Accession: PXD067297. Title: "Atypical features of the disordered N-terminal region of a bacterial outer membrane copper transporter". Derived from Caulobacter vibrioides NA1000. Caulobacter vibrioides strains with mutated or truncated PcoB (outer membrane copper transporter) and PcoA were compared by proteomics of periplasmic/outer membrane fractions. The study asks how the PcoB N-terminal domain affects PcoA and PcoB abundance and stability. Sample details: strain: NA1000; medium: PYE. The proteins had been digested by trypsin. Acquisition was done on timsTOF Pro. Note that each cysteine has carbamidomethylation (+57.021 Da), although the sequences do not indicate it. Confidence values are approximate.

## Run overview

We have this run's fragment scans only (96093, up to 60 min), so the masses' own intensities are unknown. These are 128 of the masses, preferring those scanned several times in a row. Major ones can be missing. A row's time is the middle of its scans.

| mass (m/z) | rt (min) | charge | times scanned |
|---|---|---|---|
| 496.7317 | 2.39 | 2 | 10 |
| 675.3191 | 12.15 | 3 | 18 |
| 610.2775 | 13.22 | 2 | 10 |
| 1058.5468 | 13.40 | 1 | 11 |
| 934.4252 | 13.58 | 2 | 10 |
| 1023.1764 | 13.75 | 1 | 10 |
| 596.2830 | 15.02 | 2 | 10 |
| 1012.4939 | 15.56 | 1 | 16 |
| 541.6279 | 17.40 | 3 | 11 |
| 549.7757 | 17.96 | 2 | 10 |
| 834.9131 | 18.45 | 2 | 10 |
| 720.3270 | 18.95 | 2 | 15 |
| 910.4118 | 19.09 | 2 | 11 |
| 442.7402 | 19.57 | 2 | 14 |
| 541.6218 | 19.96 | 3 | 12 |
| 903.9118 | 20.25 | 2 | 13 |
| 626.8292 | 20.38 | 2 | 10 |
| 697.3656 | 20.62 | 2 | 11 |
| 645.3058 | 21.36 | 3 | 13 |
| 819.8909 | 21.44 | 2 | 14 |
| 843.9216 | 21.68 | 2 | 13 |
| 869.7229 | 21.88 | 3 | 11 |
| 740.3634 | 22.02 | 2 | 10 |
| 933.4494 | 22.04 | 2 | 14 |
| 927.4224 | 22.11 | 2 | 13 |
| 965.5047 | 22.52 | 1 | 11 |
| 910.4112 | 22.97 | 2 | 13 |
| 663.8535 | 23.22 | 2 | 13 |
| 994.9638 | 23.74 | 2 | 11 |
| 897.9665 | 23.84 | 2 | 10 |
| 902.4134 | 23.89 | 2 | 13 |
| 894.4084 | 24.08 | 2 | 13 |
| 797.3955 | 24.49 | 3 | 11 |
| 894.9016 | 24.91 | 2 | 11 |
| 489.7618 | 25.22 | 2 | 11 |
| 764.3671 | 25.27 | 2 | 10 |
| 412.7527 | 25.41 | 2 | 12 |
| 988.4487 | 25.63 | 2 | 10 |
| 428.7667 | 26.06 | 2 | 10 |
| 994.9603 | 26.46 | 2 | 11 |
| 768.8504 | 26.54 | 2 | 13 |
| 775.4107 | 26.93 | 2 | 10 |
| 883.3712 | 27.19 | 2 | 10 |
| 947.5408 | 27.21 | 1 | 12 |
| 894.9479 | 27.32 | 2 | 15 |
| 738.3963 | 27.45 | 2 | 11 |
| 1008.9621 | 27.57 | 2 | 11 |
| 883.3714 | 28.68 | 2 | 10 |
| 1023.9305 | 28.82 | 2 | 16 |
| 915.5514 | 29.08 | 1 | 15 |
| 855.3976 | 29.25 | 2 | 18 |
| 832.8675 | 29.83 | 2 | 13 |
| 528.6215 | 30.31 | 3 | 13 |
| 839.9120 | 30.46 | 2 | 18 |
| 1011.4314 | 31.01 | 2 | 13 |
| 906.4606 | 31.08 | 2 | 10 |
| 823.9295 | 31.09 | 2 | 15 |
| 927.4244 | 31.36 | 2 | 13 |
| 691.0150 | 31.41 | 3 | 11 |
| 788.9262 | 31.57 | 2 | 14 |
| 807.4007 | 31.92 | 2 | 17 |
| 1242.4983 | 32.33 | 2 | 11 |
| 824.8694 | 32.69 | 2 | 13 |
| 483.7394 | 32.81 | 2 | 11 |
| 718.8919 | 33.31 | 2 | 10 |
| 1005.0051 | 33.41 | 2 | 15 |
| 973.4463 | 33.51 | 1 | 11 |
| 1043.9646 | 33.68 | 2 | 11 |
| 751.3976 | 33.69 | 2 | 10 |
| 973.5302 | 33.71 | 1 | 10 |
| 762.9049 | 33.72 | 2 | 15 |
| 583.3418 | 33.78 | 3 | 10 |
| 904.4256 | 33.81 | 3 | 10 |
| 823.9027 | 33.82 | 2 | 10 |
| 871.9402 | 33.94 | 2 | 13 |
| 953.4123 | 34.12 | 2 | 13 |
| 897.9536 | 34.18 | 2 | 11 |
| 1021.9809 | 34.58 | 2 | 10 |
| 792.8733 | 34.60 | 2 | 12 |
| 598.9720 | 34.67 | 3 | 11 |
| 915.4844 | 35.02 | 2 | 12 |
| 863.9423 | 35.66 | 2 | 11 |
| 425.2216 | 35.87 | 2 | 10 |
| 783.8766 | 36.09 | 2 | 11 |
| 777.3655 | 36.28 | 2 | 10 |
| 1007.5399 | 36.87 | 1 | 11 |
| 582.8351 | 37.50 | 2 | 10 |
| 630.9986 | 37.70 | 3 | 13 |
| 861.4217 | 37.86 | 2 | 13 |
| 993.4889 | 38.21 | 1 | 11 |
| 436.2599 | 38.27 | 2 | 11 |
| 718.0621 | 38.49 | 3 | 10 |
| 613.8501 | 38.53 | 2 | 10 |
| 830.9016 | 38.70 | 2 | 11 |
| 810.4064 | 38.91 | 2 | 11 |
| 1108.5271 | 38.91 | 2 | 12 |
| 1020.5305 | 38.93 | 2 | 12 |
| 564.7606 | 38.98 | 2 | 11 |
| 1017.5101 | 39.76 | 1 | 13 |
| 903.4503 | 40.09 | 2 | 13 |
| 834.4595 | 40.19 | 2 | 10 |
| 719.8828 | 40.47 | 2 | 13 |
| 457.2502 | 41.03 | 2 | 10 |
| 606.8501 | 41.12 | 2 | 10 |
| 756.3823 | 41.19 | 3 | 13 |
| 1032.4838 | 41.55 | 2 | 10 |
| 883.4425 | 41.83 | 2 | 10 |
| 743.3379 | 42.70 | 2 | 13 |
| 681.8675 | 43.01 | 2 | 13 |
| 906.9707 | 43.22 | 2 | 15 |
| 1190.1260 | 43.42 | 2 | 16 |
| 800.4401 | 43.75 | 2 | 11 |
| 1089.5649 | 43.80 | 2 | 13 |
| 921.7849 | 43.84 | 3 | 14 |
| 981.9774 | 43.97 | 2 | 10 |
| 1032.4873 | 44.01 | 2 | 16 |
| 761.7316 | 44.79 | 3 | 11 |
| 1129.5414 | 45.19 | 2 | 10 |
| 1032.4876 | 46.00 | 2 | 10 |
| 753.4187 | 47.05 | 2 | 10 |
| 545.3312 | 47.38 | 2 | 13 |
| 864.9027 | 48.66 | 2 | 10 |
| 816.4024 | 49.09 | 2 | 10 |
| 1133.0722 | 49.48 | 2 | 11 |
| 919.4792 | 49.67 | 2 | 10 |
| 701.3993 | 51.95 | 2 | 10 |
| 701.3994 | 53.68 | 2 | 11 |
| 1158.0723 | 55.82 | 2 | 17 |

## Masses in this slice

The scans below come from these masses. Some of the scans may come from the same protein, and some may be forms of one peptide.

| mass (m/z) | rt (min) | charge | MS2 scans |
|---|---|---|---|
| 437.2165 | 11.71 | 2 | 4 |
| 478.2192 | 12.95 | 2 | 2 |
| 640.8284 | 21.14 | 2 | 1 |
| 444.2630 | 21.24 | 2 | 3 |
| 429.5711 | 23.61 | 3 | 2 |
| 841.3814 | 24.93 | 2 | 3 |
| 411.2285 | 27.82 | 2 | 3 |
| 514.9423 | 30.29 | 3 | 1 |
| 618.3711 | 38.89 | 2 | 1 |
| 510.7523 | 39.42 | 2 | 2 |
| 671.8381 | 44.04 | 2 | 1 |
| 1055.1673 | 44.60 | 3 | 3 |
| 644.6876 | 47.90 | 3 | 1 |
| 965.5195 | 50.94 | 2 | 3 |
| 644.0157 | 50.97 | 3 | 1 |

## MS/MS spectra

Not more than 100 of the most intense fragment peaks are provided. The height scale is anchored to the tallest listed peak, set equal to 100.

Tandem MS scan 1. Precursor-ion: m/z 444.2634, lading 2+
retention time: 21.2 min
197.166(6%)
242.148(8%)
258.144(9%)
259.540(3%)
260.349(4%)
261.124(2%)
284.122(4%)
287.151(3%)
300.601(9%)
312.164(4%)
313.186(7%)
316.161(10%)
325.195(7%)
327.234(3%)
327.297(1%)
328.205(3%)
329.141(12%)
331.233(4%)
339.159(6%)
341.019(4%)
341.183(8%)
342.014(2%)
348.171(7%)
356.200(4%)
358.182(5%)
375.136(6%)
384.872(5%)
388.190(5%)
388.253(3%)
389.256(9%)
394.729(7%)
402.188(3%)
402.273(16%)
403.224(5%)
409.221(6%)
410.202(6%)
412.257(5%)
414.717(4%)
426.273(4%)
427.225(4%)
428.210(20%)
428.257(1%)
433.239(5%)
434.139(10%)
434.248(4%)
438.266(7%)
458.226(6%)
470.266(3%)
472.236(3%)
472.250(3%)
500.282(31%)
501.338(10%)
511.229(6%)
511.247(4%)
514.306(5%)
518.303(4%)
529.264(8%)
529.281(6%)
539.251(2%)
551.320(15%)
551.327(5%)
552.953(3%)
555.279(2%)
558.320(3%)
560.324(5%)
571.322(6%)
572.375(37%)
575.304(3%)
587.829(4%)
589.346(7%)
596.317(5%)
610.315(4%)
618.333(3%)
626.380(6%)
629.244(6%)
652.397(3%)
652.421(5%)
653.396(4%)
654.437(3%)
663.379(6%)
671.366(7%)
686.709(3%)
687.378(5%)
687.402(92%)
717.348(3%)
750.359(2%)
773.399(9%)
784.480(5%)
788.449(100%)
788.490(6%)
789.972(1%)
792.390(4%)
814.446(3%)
Candidate: VTDAVAAIK
Estimated confidence: 99%
Other candidates: none in contention
From: GDP-mannose 4,6-dehydratase (gmd, O85352)
Assignments:
242.148: internal-AVA
313.186: internal-AVAA
331.233: y3
394.729: y8 2+
402.273: y4
501.338: y5
572.375: y6
610.315: b7-H2O
687.402: y7
788.449: y8

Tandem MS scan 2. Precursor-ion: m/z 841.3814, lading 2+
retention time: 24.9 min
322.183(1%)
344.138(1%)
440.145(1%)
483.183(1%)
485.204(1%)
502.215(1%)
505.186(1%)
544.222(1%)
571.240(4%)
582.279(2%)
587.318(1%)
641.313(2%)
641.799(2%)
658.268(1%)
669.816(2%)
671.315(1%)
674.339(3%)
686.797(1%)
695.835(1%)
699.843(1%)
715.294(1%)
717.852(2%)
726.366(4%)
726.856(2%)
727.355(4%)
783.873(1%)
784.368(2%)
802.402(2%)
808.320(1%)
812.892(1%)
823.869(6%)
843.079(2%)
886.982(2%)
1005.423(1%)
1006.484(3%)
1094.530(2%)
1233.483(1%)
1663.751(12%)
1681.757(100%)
Candidate: DDLGTSSGFQSHQFR
Estimated confidence: 99%
Other candidates: none in contention
From: Tryptophan 2,3-dioxygenase (kynA, Q9A4E8)
Assignments:
322.183: y2
502.215: b5
571.240: b6-H2O
641.313: y11 2+
658.268: b7-H2O
669.816: y12 2+
674.339: y5
715.294: b8-H2O
717.852: y13-NH3 2+
726.366: y13 2+
783.873: y14 2+
784.368: y14 2+ iso1
802.402: y6
1006.484: y8
1681.757: precursor

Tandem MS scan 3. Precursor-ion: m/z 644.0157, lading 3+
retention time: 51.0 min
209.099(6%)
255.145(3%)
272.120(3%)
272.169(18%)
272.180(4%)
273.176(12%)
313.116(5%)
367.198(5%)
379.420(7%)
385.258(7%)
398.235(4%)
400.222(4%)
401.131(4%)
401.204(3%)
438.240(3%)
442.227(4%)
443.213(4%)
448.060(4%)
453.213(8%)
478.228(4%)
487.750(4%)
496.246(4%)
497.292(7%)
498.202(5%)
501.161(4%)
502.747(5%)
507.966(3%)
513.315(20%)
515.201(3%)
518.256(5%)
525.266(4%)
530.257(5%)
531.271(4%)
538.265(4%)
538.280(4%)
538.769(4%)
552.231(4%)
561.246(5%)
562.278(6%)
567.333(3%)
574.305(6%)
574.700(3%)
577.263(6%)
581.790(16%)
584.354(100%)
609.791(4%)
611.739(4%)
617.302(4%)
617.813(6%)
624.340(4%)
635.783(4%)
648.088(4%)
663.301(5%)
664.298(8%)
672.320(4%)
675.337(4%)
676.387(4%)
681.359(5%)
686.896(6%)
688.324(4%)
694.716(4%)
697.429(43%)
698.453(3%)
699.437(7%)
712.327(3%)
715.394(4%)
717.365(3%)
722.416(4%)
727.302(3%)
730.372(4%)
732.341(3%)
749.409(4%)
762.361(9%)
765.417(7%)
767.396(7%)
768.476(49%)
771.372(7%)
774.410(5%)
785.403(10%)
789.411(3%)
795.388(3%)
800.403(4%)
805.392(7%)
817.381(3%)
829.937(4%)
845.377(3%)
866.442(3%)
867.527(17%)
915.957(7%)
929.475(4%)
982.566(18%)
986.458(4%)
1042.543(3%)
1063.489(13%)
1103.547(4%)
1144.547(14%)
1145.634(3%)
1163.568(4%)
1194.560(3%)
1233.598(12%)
Candidate: SALESPSLYDVAIAQLPR
Estimated confidence: 99%
Other candidates: none in contention
From: Tryptophan 2,3-dioxygenase (kynA, Q9A4E8)
Assignments:
255.145: y2-NH3
272.169: y2
385.258: y3
401.204: b4
513.315: y4
567.333: y5-NH3
584.354: y5
672.320: b7
675.337: internal-PSLYDV
697.429: y6
765.417: y14 2+
767.396: b8-H2O
768.476: y7
785.403: b8
829.937: y15 2+
867.527: y8
982.566: y9
1063.489: b10
1144.547: b11-H2O
1145.634: y10
1233.598: b12

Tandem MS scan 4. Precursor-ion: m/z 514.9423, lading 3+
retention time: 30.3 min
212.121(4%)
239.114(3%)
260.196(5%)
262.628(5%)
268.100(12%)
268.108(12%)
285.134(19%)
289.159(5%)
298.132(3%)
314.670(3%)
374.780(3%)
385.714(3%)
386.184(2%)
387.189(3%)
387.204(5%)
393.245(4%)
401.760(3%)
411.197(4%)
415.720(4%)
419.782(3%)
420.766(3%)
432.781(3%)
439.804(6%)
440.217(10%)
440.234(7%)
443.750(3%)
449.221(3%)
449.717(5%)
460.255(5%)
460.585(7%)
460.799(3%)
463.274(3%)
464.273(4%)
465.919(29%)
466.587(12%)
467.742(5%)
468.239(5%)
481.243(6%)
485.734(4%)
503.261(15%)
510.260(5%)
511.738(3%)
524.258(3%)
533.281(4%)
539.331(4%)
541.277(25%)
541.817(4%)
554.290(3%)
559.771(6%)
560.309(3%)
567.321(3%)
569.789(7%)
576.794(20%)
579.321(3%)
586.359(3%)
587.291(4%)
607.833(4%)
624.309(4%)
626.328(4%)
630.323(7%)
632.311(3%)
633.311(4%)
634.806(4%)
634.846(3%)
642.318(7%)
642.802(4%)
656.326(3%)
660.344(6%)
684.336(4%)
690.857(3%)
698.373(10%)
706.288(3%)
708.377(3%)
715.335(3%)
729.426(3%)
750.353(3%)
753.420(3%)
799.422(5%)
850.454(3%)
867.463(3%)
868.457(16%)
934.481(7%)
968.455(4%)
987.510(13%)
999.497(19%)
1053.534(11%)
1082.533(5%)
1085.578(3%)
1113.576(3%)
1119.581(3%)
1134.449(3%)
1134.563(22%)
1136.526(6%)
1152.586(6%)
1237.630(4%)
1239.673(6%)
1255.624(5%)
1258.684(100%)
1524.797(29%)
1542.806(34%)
Candidate: FHTERPEALAMLK
Estimated confidence: 99%
Other candidates: none in contention
From: Tryptophan 2,3-dioxygenase (kynA, Q9A4E8)
Assignments:
260.196: y2
285.134: b2
386.184: b3
387.204: internal-ALAM
440.217: b7-H2O 2+
449.221: b7 2+
465.919: y12 3+
524.258: internal-HTER
541.277: b9 2+
576.794: b10 2+
579.321: y10 2+
633.311: b11-H2O 2+
642.318: b11 2+
698.373: y12 2+
968.455: b8
1134.563: b10-H2O
1152.586: b10
1258.684: y11
1542.806: precursor

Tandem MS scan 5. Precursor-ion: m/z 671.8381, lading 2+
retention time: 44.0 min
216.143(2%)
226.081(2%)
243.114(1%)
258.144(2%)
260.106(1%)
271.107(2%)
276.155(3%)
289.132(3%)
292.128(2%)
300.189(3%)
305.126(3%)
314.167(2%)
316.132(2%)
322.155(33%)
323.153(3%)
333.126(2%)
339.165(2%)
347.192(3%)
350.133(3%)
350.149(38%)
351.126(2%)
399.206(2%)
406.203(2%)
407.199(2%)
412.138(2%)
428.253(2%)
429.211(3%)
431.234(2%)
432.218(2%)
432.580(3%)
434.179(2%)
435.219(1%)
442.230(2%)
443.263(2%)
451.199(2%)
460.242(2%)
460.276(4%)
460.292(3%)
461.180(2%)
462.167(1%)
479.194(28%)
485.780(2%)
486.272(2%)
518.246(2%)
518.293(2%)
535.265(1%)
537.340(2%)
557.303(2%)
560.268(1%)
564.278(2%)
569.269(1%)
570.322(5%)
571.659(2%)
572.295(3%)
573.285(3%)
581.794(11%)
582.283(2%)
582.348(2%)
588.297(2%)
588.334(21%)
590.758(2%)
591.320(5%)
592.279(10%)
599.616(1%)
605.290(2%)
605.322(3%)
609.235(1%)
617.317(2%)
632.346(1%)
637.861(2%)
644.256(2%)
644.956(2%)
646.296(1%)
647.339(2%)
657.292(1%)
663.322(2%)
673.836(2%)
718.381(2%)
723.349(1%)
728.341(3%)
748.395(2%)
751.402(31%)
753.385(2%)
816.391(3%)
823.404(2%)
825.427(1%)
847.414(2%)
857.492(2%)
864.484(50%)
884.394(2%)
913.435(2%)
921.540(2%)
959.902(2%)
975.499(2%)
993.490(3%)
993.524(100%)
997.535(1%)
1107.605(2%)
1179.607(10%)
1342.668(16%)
Candidate: YWELYQLAEK
Estimated confidence: 99%
Other candidates: none in contention
From: Tryptophan 2,3-dioxygenase (kynA, Q9A4E8)
Assignments:
258.144: y2-H2O
276.155: y2
292.128: internal-YQ
322.155: a2
347.192: y3
350.149: b2
429.211: internal-WEL
442.230: internal-QLAE
451.199: a3
460.276: y4
461.180: b3-H2O
479.194: b3
518.293: internal-LYQL
564.278: a4
570.322: y5-H2O
581.794: y9-NH3 2+
588.334: y5
592.279: b4
663.322: precursor-NH3 2+
751.402: y6
864.484: y7
993.524: y8
1179.607: y9
1342.668: precursor

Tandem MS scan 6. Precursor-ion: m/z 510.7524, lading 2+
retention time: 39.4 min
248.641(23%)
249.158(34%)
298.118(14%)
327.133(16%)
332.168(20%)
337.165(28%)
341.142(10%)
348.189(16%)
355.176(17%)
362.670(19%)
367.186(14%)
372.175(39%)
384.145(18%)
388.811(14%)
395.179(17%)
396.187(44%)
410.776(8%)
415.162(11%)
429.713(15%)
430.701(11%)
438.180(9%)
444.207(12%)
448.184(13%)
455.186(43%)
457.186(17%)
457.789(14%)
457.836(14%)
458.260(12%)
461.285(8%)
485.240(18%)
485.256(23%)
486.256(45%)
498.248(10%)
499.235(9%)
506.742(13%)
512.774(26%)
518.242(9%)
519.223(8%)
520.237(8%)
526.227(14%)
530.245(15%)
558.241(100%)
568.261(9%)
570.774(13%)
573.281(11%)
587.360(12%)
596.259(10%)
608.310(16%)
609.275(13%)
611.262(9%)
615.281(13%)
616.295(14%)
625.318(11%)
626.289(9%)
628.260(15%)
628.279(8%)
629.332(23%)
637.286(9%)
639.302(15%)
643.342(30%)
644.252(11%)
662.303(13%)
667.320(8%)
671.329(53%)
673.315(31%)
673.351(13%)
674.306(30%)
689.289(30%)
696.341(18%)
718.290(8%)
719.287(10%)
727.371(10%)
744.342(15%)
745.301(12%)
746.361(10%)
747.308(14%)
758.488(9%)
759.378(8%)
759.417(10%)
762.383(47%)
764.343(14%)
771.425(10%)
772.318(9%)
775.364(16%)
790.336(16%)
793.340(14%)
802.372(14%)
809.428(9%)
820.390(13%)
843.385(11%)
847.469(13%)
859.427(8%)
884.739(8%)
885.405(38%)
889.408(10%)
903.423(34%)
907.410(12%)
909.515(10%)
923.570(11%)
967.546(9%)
Candidate: LYAHWMTV
Estimated confidence: 99%
Other candidates: none in contention
From: GDP-mannose 4,6-dehydratase (gmd, O85352)
Assignments:
249.158: a2
332.168: y3-H2O
337.165: y5 2+
348.189: b3
485.256: b4
518.242: y4-H2O
671.329: b5
673.315: y5
744.342: y6
802.372: b6
885.405: b7-H2O
889.408: y7-H2O
903.423: b7
907.410: y7

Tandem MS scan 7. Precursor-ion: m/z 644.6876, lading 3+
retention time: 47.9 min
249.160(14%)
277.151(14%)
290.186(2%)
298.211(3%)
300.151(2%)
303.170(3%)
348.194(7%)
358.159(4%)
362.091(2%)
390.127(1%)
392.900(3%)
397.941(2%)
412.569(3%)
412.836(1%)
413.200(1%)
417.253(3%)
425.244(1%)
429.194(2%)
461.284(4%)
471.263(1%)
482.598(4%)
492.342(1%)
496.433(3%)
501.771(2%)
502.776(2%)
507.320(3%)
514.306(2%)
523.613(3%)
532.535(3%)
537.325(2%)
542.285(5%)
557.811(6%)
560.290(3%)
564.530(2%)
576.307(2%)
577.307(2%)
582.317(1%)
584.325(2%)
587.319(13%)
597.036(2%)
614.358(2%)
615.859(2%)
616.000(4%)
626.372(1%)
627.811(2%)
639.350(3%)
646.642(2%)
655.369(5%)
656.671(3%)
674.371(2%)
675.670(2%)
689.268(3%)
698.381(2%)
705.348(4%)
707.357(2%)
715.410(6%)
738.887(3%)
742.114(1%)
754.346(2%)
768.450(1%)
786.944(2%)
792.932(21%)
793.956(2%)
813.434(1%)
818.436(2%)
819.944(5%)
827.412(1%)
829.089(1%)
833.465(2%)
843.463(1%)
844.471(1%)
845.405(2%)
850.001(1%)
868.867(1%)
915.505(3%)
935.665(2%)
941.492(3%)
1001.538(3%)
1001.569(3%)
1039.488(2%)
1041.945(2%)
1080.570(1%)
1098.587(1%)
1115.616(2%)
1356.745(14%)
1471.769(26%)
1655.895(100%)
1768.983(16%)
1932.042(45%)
Candidate: YLALDELLSAQKPLSDR
Estimated confidence: 99%
Other candidates: none in contention
From: Tryptophan 2,3-dioxygenase (kynA, Q9A4E8)
Assignments:
249.160: a2
277.151: b2
298.211: internal-LAL
348.194: b3
358.159: internal-LDE
461.284: b4
557.811: y10 2+
576.307: b5
587.319: y5
614.358: y11 2+
698.381: y6-NH3
705.348: b6
715.410: y6
792.932: y14 2+
813.434: b15-NH3 2+
818.436: b7
819.944: y15-NH3 2+
843.463: y7
1001.538: y9
1356.745: y12
1471.769: y13
1655.895: y15
1768.983: y16
1932.042: precursor

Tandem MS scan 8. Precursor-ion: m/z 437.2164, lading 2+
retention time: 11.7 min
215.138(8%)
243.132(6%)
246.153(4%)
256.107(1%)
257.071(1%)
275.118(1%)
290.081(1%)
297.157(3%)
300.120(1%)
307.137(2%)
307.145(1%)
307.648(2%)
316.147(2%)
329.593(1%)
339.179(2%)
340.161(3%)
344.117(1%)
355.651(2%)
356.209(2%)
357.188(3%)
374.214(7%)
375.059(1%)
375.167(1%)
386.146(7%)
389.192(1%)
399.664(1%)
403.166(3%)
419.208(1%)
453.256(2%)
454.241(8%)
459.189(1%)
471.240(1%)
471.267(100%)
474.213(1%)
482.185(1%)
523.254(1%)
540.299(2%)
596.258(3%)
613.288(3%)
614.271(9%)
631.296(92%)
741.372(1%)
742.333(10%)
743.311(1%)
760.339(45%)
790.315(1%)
Candidate: LECPQAR
Estimated confidence: 99%
Other candidates: none in contention
From: GDP-mannose 4,6-dehydratase (gmd, O85352)
Assignments:
215.138: a2
243.132: b2
246.153: y2
290.081: internal-EC
297.157: internal-PQA
316.147: y5 2+
357.188: y3-NH3
374.214: y3
375.167: a3
386.146: internal-CPQ
403.166: b3
453.256: y4-H2O
454.241: y4-NH3
471.267: y4
614.271: y5-NH3
631.296: y5
742.333: y6-H2O
743.311: y6-NH3
760.339: y6

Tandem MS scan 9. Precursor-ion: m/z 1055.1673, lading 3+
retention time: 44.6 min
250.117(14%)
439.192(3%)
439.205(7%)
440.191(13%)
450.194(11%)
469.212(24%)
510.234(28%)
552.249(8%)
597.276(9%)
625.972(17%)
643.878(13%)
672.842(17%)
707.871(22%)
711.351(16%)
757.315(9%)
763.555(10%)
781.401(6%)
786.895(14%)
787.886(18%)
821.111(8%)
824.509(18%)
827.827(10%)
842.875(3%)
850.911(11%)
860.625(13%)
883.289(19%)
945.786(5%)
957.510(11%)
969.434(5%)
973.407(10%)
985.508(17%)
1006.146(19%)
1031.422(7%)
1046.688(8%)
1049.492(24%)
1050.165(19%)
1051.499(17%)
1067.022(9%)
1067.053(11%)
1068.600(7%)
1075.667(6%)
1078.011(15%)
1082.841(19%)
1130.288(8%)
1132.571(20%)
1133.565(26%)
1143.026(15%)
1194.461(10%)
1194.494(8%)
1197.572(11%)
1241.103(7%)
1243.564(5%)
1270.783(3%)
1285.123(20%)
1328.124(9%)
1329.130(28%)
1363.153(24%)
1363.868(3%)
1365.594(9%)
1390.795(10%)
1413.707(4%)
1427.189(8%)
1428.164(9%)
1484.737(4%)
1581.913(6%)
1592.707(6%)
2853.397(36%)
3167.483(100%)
Candidate: FYQASSSEMYGLVQHPIQSETTPFYPR
Estimated confidence: 90%
Other candidates: none in contention
From: GDP-mannose 4,6-dehydratase (gmd, O85352)
Assignments:
439.192: b3
510.234: b4
597.276: b5
786.895: y13 2+
850.911: y14 2+
985.508: y17 2+
1006.146: y26 3+
1031.422: b9
1049.492: precursor-NH3 3+
1067.053: y18 2+
1132.571: y19 2+
1194.461: b10
1363.153: y24 2+
1427.189: y25 2+
2853.397: y25

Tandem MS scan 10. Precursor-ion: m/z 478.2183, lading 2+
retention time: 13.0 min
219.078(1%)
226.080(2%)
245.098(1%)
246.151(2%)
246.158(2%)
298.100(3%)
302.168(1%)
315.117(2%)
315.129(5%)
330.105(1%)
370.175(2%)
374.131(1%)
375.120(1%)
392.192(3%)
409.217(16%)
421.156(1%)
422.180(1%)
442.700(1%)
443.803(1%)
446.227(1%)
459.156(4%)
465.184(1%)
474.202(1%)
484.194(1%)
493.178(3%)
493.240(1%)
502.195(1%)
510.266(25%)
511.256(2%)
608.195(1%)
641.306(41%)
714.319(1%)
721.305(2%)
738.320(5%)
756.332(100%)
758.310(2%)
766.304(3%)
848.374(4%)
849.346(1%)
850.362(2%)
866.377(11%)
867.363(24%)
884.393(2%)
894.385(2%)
Candidate: AQDMTYAR
Estimated confidence: 99%
Other candidates: none in contention
From: Tryptophan 2,3-dioxygenase (kynA, Q9A4E8)
Assignments:
246.158: y2
298.100: b3-NH3
315.129: b3
392.192: y3-NH3
409.217: y3
442.700: y7 2+
493.240: y4-NH3
510.266: y4
641.306: y5
738.320: y6-H2O
756.332: y6
866.377: y7-H2O
867.363: y7-NH3
884.393: y7

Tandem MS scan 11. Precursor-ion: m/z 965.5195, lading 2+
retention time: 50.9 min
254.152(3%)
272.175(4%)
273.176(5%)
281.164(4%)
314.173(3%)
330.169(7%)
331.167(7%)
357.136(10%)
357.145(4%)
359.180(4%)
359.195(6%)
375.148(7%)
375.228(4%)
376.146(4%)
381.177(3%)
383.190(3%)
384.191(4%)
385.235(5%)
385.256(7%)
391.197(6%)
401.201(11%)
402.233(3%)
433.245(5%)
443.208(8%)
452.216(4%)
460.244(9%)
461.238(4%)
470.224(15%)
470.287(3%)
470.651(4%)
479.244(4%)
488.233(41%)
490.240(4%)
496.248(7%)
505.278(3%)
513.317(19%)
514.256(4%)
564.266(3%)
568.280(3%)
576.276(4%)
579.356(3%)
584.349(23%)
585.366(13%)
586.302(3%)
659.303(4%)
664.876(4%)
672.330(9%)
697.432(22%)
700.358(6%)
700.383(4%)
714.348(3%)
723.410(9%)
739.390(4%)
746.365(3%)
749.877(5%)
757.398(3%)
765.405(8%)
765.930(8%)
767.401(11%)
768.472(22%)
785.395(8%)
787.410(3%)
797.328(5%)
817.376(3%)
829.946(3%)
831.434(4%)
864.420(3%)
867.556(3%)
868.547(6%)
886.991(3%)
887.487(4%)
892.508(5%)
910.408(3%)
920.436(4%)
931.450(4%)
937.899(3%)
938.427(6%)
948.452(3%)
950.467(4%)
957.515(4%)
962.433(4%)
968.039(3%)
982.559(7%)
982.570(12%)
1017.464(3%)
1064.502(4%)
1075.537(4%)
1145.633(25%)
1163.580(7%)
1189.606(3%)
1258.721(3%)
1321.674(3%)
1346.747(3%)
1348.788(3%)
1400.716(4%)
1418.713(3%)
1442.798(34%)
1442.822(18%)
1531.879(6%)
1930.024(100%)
Same neutral mass as scan 3, at another charge and at about the same time. Shared peaks include that scan's y4, y5, y6, y7, y9, y10, y14 2+ and y15 2+.
Candidate: SALESPSLYDVAIAQLPR
Estimated confidence: 99%
Other candidates: none in contention
From: Tryptophan 2,3-dioxygenase (kynA, Q9A4E8)
Assignments:
254.152: b3-H2O
272.175: y2
314.173: internal-ALE
330.169: internal-LES
383.190: b4-H2O
385.256: y3
401.201: b4
461.238: internal-PSLY
470.224: b5-H2O
488.233: b5
513.317: y4
584.349: y5
664.876: y12-NH3 2+
672.330: b7
697.432: y6
765.405: y14 2+
767.401: b8-H2O
768.472: y7
785.395: b8
829.946: y15 2+
867.556: y8
948.452: b9
982.570: y9
1145.633: y10
1258.721: y11
1442.798: y13
1930.024: precursor

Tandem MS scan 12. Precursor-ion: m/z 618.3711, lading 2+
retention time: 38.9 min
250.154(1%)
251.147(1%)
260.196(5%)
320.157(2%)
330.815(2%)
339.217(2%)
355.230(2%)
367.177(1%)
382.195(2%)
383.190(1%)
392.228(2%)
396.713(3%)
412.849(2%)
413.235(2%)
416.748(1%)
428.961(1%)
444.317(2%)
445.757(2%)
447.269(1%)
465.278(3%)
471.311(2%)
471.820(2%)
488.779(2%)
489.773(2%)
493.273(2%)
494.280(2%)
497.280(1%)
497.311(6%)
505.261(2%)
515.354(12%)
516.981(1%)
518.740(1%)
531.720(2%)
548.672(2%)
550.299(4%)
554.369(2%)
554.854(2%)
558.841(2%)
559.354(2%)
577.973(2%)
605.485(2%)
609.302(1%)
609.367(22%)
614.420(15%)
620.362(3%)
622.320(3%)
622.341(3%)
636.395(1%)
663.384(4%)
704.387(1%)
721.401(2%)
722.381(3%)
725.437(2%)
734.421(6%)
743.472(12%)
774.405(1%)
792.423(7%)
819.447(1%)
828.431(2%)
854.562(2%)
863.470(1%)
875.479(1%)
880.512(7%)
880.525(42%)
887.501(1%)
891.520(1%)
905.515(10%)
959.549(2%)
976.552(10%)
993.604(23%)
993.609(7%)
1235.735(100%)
Candidate: EILHEVALALK
Estimated confidence: 99%
Other candidates: none in contention
From: Tryptophan 2,3-dioxygenase (kynA, Q9A4E8)
Assignments:
260.196: y2
396.713: b7 2+
444.317: y4
465.278: a4
488.779: b9 2+
493.273: b4
497.311: y9 2+
515.354: y5
609.367: precursor-H2O 2+
614.420: y6
622.320: b5
721.401: b6
743.472: y7
774.405: b7-H2O
792.423: b7
880.525: y8
887.501: b8-H2O
905.515: b8
976.552: b9
993.609: y9
1235.735: precursor

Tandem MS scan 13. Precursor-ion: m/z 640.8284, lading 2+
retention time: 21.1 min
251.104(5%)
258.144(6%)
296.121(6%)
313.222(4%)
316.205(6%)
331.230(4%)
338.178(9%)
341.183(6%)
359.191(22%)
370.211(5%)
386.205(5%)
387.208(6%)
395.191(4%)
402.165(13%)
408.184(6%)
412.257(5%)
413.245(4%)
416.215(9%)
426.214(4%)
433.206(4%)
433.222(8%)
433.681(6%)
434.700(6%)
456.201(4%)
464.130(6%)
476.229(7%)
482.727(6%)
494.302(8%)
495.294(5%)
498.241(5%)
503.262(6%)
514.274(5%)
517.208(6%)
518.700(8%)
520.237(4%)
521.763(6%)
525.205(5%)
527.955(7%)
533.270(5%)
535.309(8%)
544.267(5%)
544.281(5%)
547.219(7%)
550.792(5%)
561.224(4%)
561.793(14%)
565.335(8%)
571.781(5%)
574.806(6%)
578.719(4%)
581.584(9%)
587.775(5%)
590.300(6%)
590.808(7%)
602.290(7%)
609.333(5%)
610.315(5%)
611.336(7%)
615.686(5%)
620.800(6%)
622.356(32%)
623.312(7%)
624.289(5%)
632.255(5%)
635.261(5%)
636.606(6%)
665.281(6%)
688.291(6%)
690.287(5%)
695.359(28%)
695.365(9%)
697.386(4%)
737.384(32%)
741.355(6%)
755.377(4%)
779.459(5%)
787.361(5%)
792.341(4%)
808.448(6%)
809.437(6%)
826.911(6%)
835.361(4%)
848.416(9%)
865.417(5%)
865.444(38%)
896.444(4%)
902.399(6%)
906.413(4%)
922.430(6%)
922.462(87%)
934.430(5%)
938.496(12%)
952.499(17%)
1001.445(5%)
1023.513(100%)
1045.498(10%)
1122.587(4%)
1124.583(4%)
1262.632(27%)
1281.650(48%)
Candidate: TGVTGQDGAYLAK
Estimated confidence: 99%
Other candidates: none in contention
From: GDP-mannose 4,6-dehydratase (gmd, O85352)
Assignments:
258.144: b3
313.222: y3-H2O
331.230: y3
341.183: b4-H2O
359.191: b4
386.205: internal-VTGQ
402.165: internal-TGQD
416.215: b5
433.222: y8 2+
494.302: y4
503.262: y10-H2O 2+
544.267: b6
561.793: y11 2+
565.335: y5
590.300: y12 2+
622.356: y6
737.384: y7
787.361: b9
848.416: y8-NH3
865.444: y8
922.462: y9
1023.513: y10
1045.498: b11-H2O
1122.587: y11

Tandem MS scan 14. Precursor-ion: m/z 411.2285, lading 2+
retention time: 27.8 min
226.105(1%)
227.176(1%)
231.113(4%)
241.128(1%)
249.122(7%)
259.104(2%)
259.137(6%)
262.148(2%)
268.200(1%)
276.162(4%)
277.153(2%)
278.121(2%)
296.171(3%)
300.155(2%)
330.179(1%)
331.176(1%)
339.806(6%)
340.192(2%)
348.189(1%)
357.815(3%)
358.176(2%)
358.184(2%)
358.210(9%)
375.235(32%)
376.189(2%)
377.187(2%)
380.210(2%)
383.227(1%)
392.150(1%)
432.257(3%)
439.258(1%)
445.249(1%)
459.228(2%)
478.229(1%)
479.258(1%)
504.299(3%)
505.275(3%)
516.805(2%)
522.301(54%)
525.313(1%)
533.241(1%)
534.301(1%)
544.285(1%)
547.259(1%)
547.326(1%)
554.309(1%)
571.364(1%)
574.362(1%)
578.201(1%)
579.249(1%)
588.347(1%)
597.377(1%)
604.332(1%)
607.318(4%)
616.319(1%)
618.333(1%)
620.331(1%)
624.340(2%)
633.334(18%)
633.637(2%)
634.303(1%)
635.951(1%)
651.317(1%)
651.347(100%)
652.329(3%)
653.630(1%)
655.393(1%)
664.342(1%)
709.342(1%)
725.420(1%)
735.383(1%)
Candidate: GIEFVTR
Estimated confidence: 98%
Other candidates: none in contention
From: GDP-mannose 4,6-dehydratase (gmd, O85352)
Assignments:
259.137: y2-NH3
276.162: y2
300.155: b3
330.179: internal-FVT-H2O
348.189: internal-FVT
358.176: internal-EFV-H2O
358.210: y3-NH3
375.235: y3
376.189: internal-EFV
504.299: y4-H2O
505.275: y4-NH3
522.301: y4
633.334: y5-H2O
651.347: y5

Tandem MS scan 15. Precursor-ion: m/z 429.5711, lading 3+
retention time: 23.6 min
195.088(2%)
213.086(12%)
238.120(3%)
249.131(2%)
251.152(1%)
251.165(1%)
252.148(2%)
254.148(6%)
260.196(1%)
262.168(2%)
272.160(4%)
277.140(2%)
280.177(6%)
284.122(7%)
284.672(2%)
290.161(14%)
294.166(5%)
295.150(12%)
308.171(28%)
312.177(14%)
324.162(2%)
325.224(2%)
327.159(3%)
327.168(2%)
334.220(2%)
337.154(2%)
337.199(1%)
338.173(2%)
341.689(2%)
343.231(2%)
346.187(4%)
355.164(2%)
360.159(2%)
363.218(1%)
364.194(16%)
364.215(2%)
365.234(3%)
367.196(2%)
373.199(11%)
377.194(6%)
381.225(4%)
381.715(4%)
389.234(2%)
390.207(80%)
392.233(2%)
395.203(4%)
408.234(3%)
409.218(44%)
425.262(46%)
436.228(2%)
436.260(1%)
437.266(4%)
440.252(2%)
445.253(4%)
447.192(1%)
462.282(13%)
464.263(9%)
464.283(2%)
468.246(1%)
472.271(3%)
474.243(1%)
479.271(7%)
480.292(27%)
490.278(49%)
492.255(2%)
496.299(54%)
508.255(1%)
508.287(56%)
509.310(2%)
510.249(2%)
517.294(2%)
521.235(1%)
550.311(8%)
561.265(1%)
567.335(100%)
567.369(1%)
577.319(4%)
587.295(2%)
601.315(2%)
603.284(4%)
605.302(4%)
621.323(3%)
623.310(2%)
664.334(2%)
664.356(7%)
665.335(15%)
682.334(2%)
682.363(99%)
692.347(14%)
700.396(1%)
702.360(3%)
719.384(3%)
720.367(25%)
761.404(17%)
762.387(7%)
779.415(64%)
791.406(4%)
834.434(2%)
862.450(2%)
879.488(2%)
Candidate: HGLTVPDAALHR
Estimated confidence: 99%
Other candidates: none in contention
From: Tryptophan 2,3-dioxygenase (kynA, Q9A4E8)
Assignments:
195.088: b2
213.086: internal-PD
251.152: internal-LH
254.148: internal-GLT-H2O
272.160: internal-GLT
280.177: a3
284.122: internal-PDA
290.161: b3-H2O
294.166: b6-H2O 2+
295.150: y2-NH3
308.171: b3
312.177: y2
341.689: y6 2+
381.225: a4
390.207: y7 2+
408.234: y3-NH3
409.218: b4
425.262: y3
468.246: internal-PDAAL
479.271: y4-NH3
480.292: a5
496.299: y4
508.287: b5
550.311: y5-NH3
567.335: y5
605.302: internal-PDAALH
664.356: y6-H2O
665.335: y6-NH3
682.363: y6
702.360: b7-H2O
720.367: b7
761.404: y7-H2O
762.387: y7-NH3
779.415: y7
791.406: b8
862.450: b9

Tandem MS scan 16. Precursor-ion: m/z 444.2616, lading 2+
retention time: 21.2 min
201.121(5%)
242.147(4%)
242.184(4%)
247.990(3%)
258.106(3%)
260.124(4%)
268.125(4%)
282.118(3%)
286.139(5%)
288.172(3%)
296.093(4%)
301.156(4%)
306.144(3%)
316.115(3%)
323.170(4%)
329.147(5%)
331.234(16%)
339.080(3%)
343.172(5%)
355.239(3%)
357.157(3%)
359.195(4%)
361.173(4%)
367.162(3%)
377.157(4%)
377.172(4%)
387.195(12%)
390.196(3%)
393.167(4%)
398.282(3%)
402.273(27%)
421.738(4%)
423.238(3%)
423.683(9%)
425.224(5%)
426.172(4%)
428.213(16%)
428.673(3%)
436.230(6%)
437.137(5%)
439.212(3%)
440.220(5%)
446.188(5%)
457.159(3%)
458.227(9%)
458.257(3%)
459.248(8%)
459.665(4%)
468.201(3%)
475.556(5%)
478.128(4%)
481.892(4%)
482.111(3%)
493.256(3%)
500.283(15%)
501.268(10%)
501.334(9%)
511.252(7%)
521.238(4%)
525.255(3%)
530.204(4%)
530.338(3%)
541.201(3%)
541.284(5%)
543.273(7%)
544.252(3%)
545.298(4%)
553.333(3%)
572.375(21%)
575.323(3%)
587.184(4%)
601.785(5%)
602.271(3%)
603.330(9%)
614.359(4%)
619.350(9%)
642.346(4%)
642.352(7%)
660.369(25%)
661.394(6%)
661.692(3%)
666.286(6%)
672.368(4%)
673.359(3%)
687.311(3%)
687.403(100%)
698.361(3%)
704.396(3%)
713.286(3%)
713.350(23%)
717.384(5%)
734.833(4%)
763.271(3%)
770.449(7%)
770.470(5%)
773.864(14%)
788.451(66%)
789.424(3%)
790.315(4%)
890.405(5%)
The same precursor as scan 1 and at about the same time. The peaks in common include scan 1's y3, y4, y5, y6, y7 and y8.
Candidate: VTDAVAAIK
Estimated confidence: 99%
Other candidates: none in contention
From: GDP-mannose 4,6-dehydratase (gmd, O85352)
Assignments:
201.121: b2
242.147: internal-AVA
242.184: y2-H2O
286.139: internal-DAV
331.234: y3
402.273: y4
501.334: y5
572.375: y6
687.403: y7
770.449: y8-H2O
788.451: y8

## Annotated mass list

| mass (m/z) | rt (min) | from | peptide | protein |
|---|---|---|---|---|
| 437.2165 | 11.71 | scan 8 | LECPQAR | gmd |
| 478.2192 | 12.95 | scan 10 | AQDMTYAR | kynA |
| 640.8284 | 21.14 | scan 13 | TGVTGQDGAYLAK | gmd |
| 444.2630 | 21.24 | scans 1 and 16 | VTDAVAAIK | gmd |
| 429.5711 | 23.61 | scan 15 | HGLTVPDAALHR | kynA |
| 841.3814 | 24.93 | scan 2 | DDLGTSSGFQSHQFR | kynA |
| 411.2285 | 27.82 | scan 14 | GIEFVTR | gmd |
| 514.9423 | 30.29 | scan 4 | FHTERPEALAMLK | kynA |
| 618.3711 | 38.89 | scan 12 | EILHEVALALK | kynA |
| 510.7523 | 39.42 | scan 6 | LYAHWMTV | gmd |
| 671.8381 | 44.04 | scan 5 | YWELYQLAEK | kynA |
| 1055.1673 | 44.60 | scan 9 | FYQASSSEMYGLVQHPIQSETTPFYPR | gmd |
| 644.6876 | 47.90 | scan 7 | YLALDELLSAQKPLSDR | kynA |
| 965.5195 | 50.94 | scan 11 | SALESPSLYDVAIAQLPR | kynA |
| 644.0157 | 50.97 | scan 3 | SALESPSLYDVAIAQLPR | kynA |

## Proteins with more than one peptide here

- Scans 1, 6, 8, 9, 13, 14 and 16: 6 peptides of GDP-mannose 4,6-dehydratase (gmd, O85352). These scans cover residues 8-20, 116-149, 157-164, 188-194 and 196-204 of its 325 residues.
- Scans 2, 3, 4, 5, 7, 10, 11, 12 and 15: 8 peptides of Tryptophan 2,3-dioxygenase (kynA, Q9A4E8). These scans cover residues 2-26, 45-55, 99-113, 129-171 and 197-206 of its 263 residues.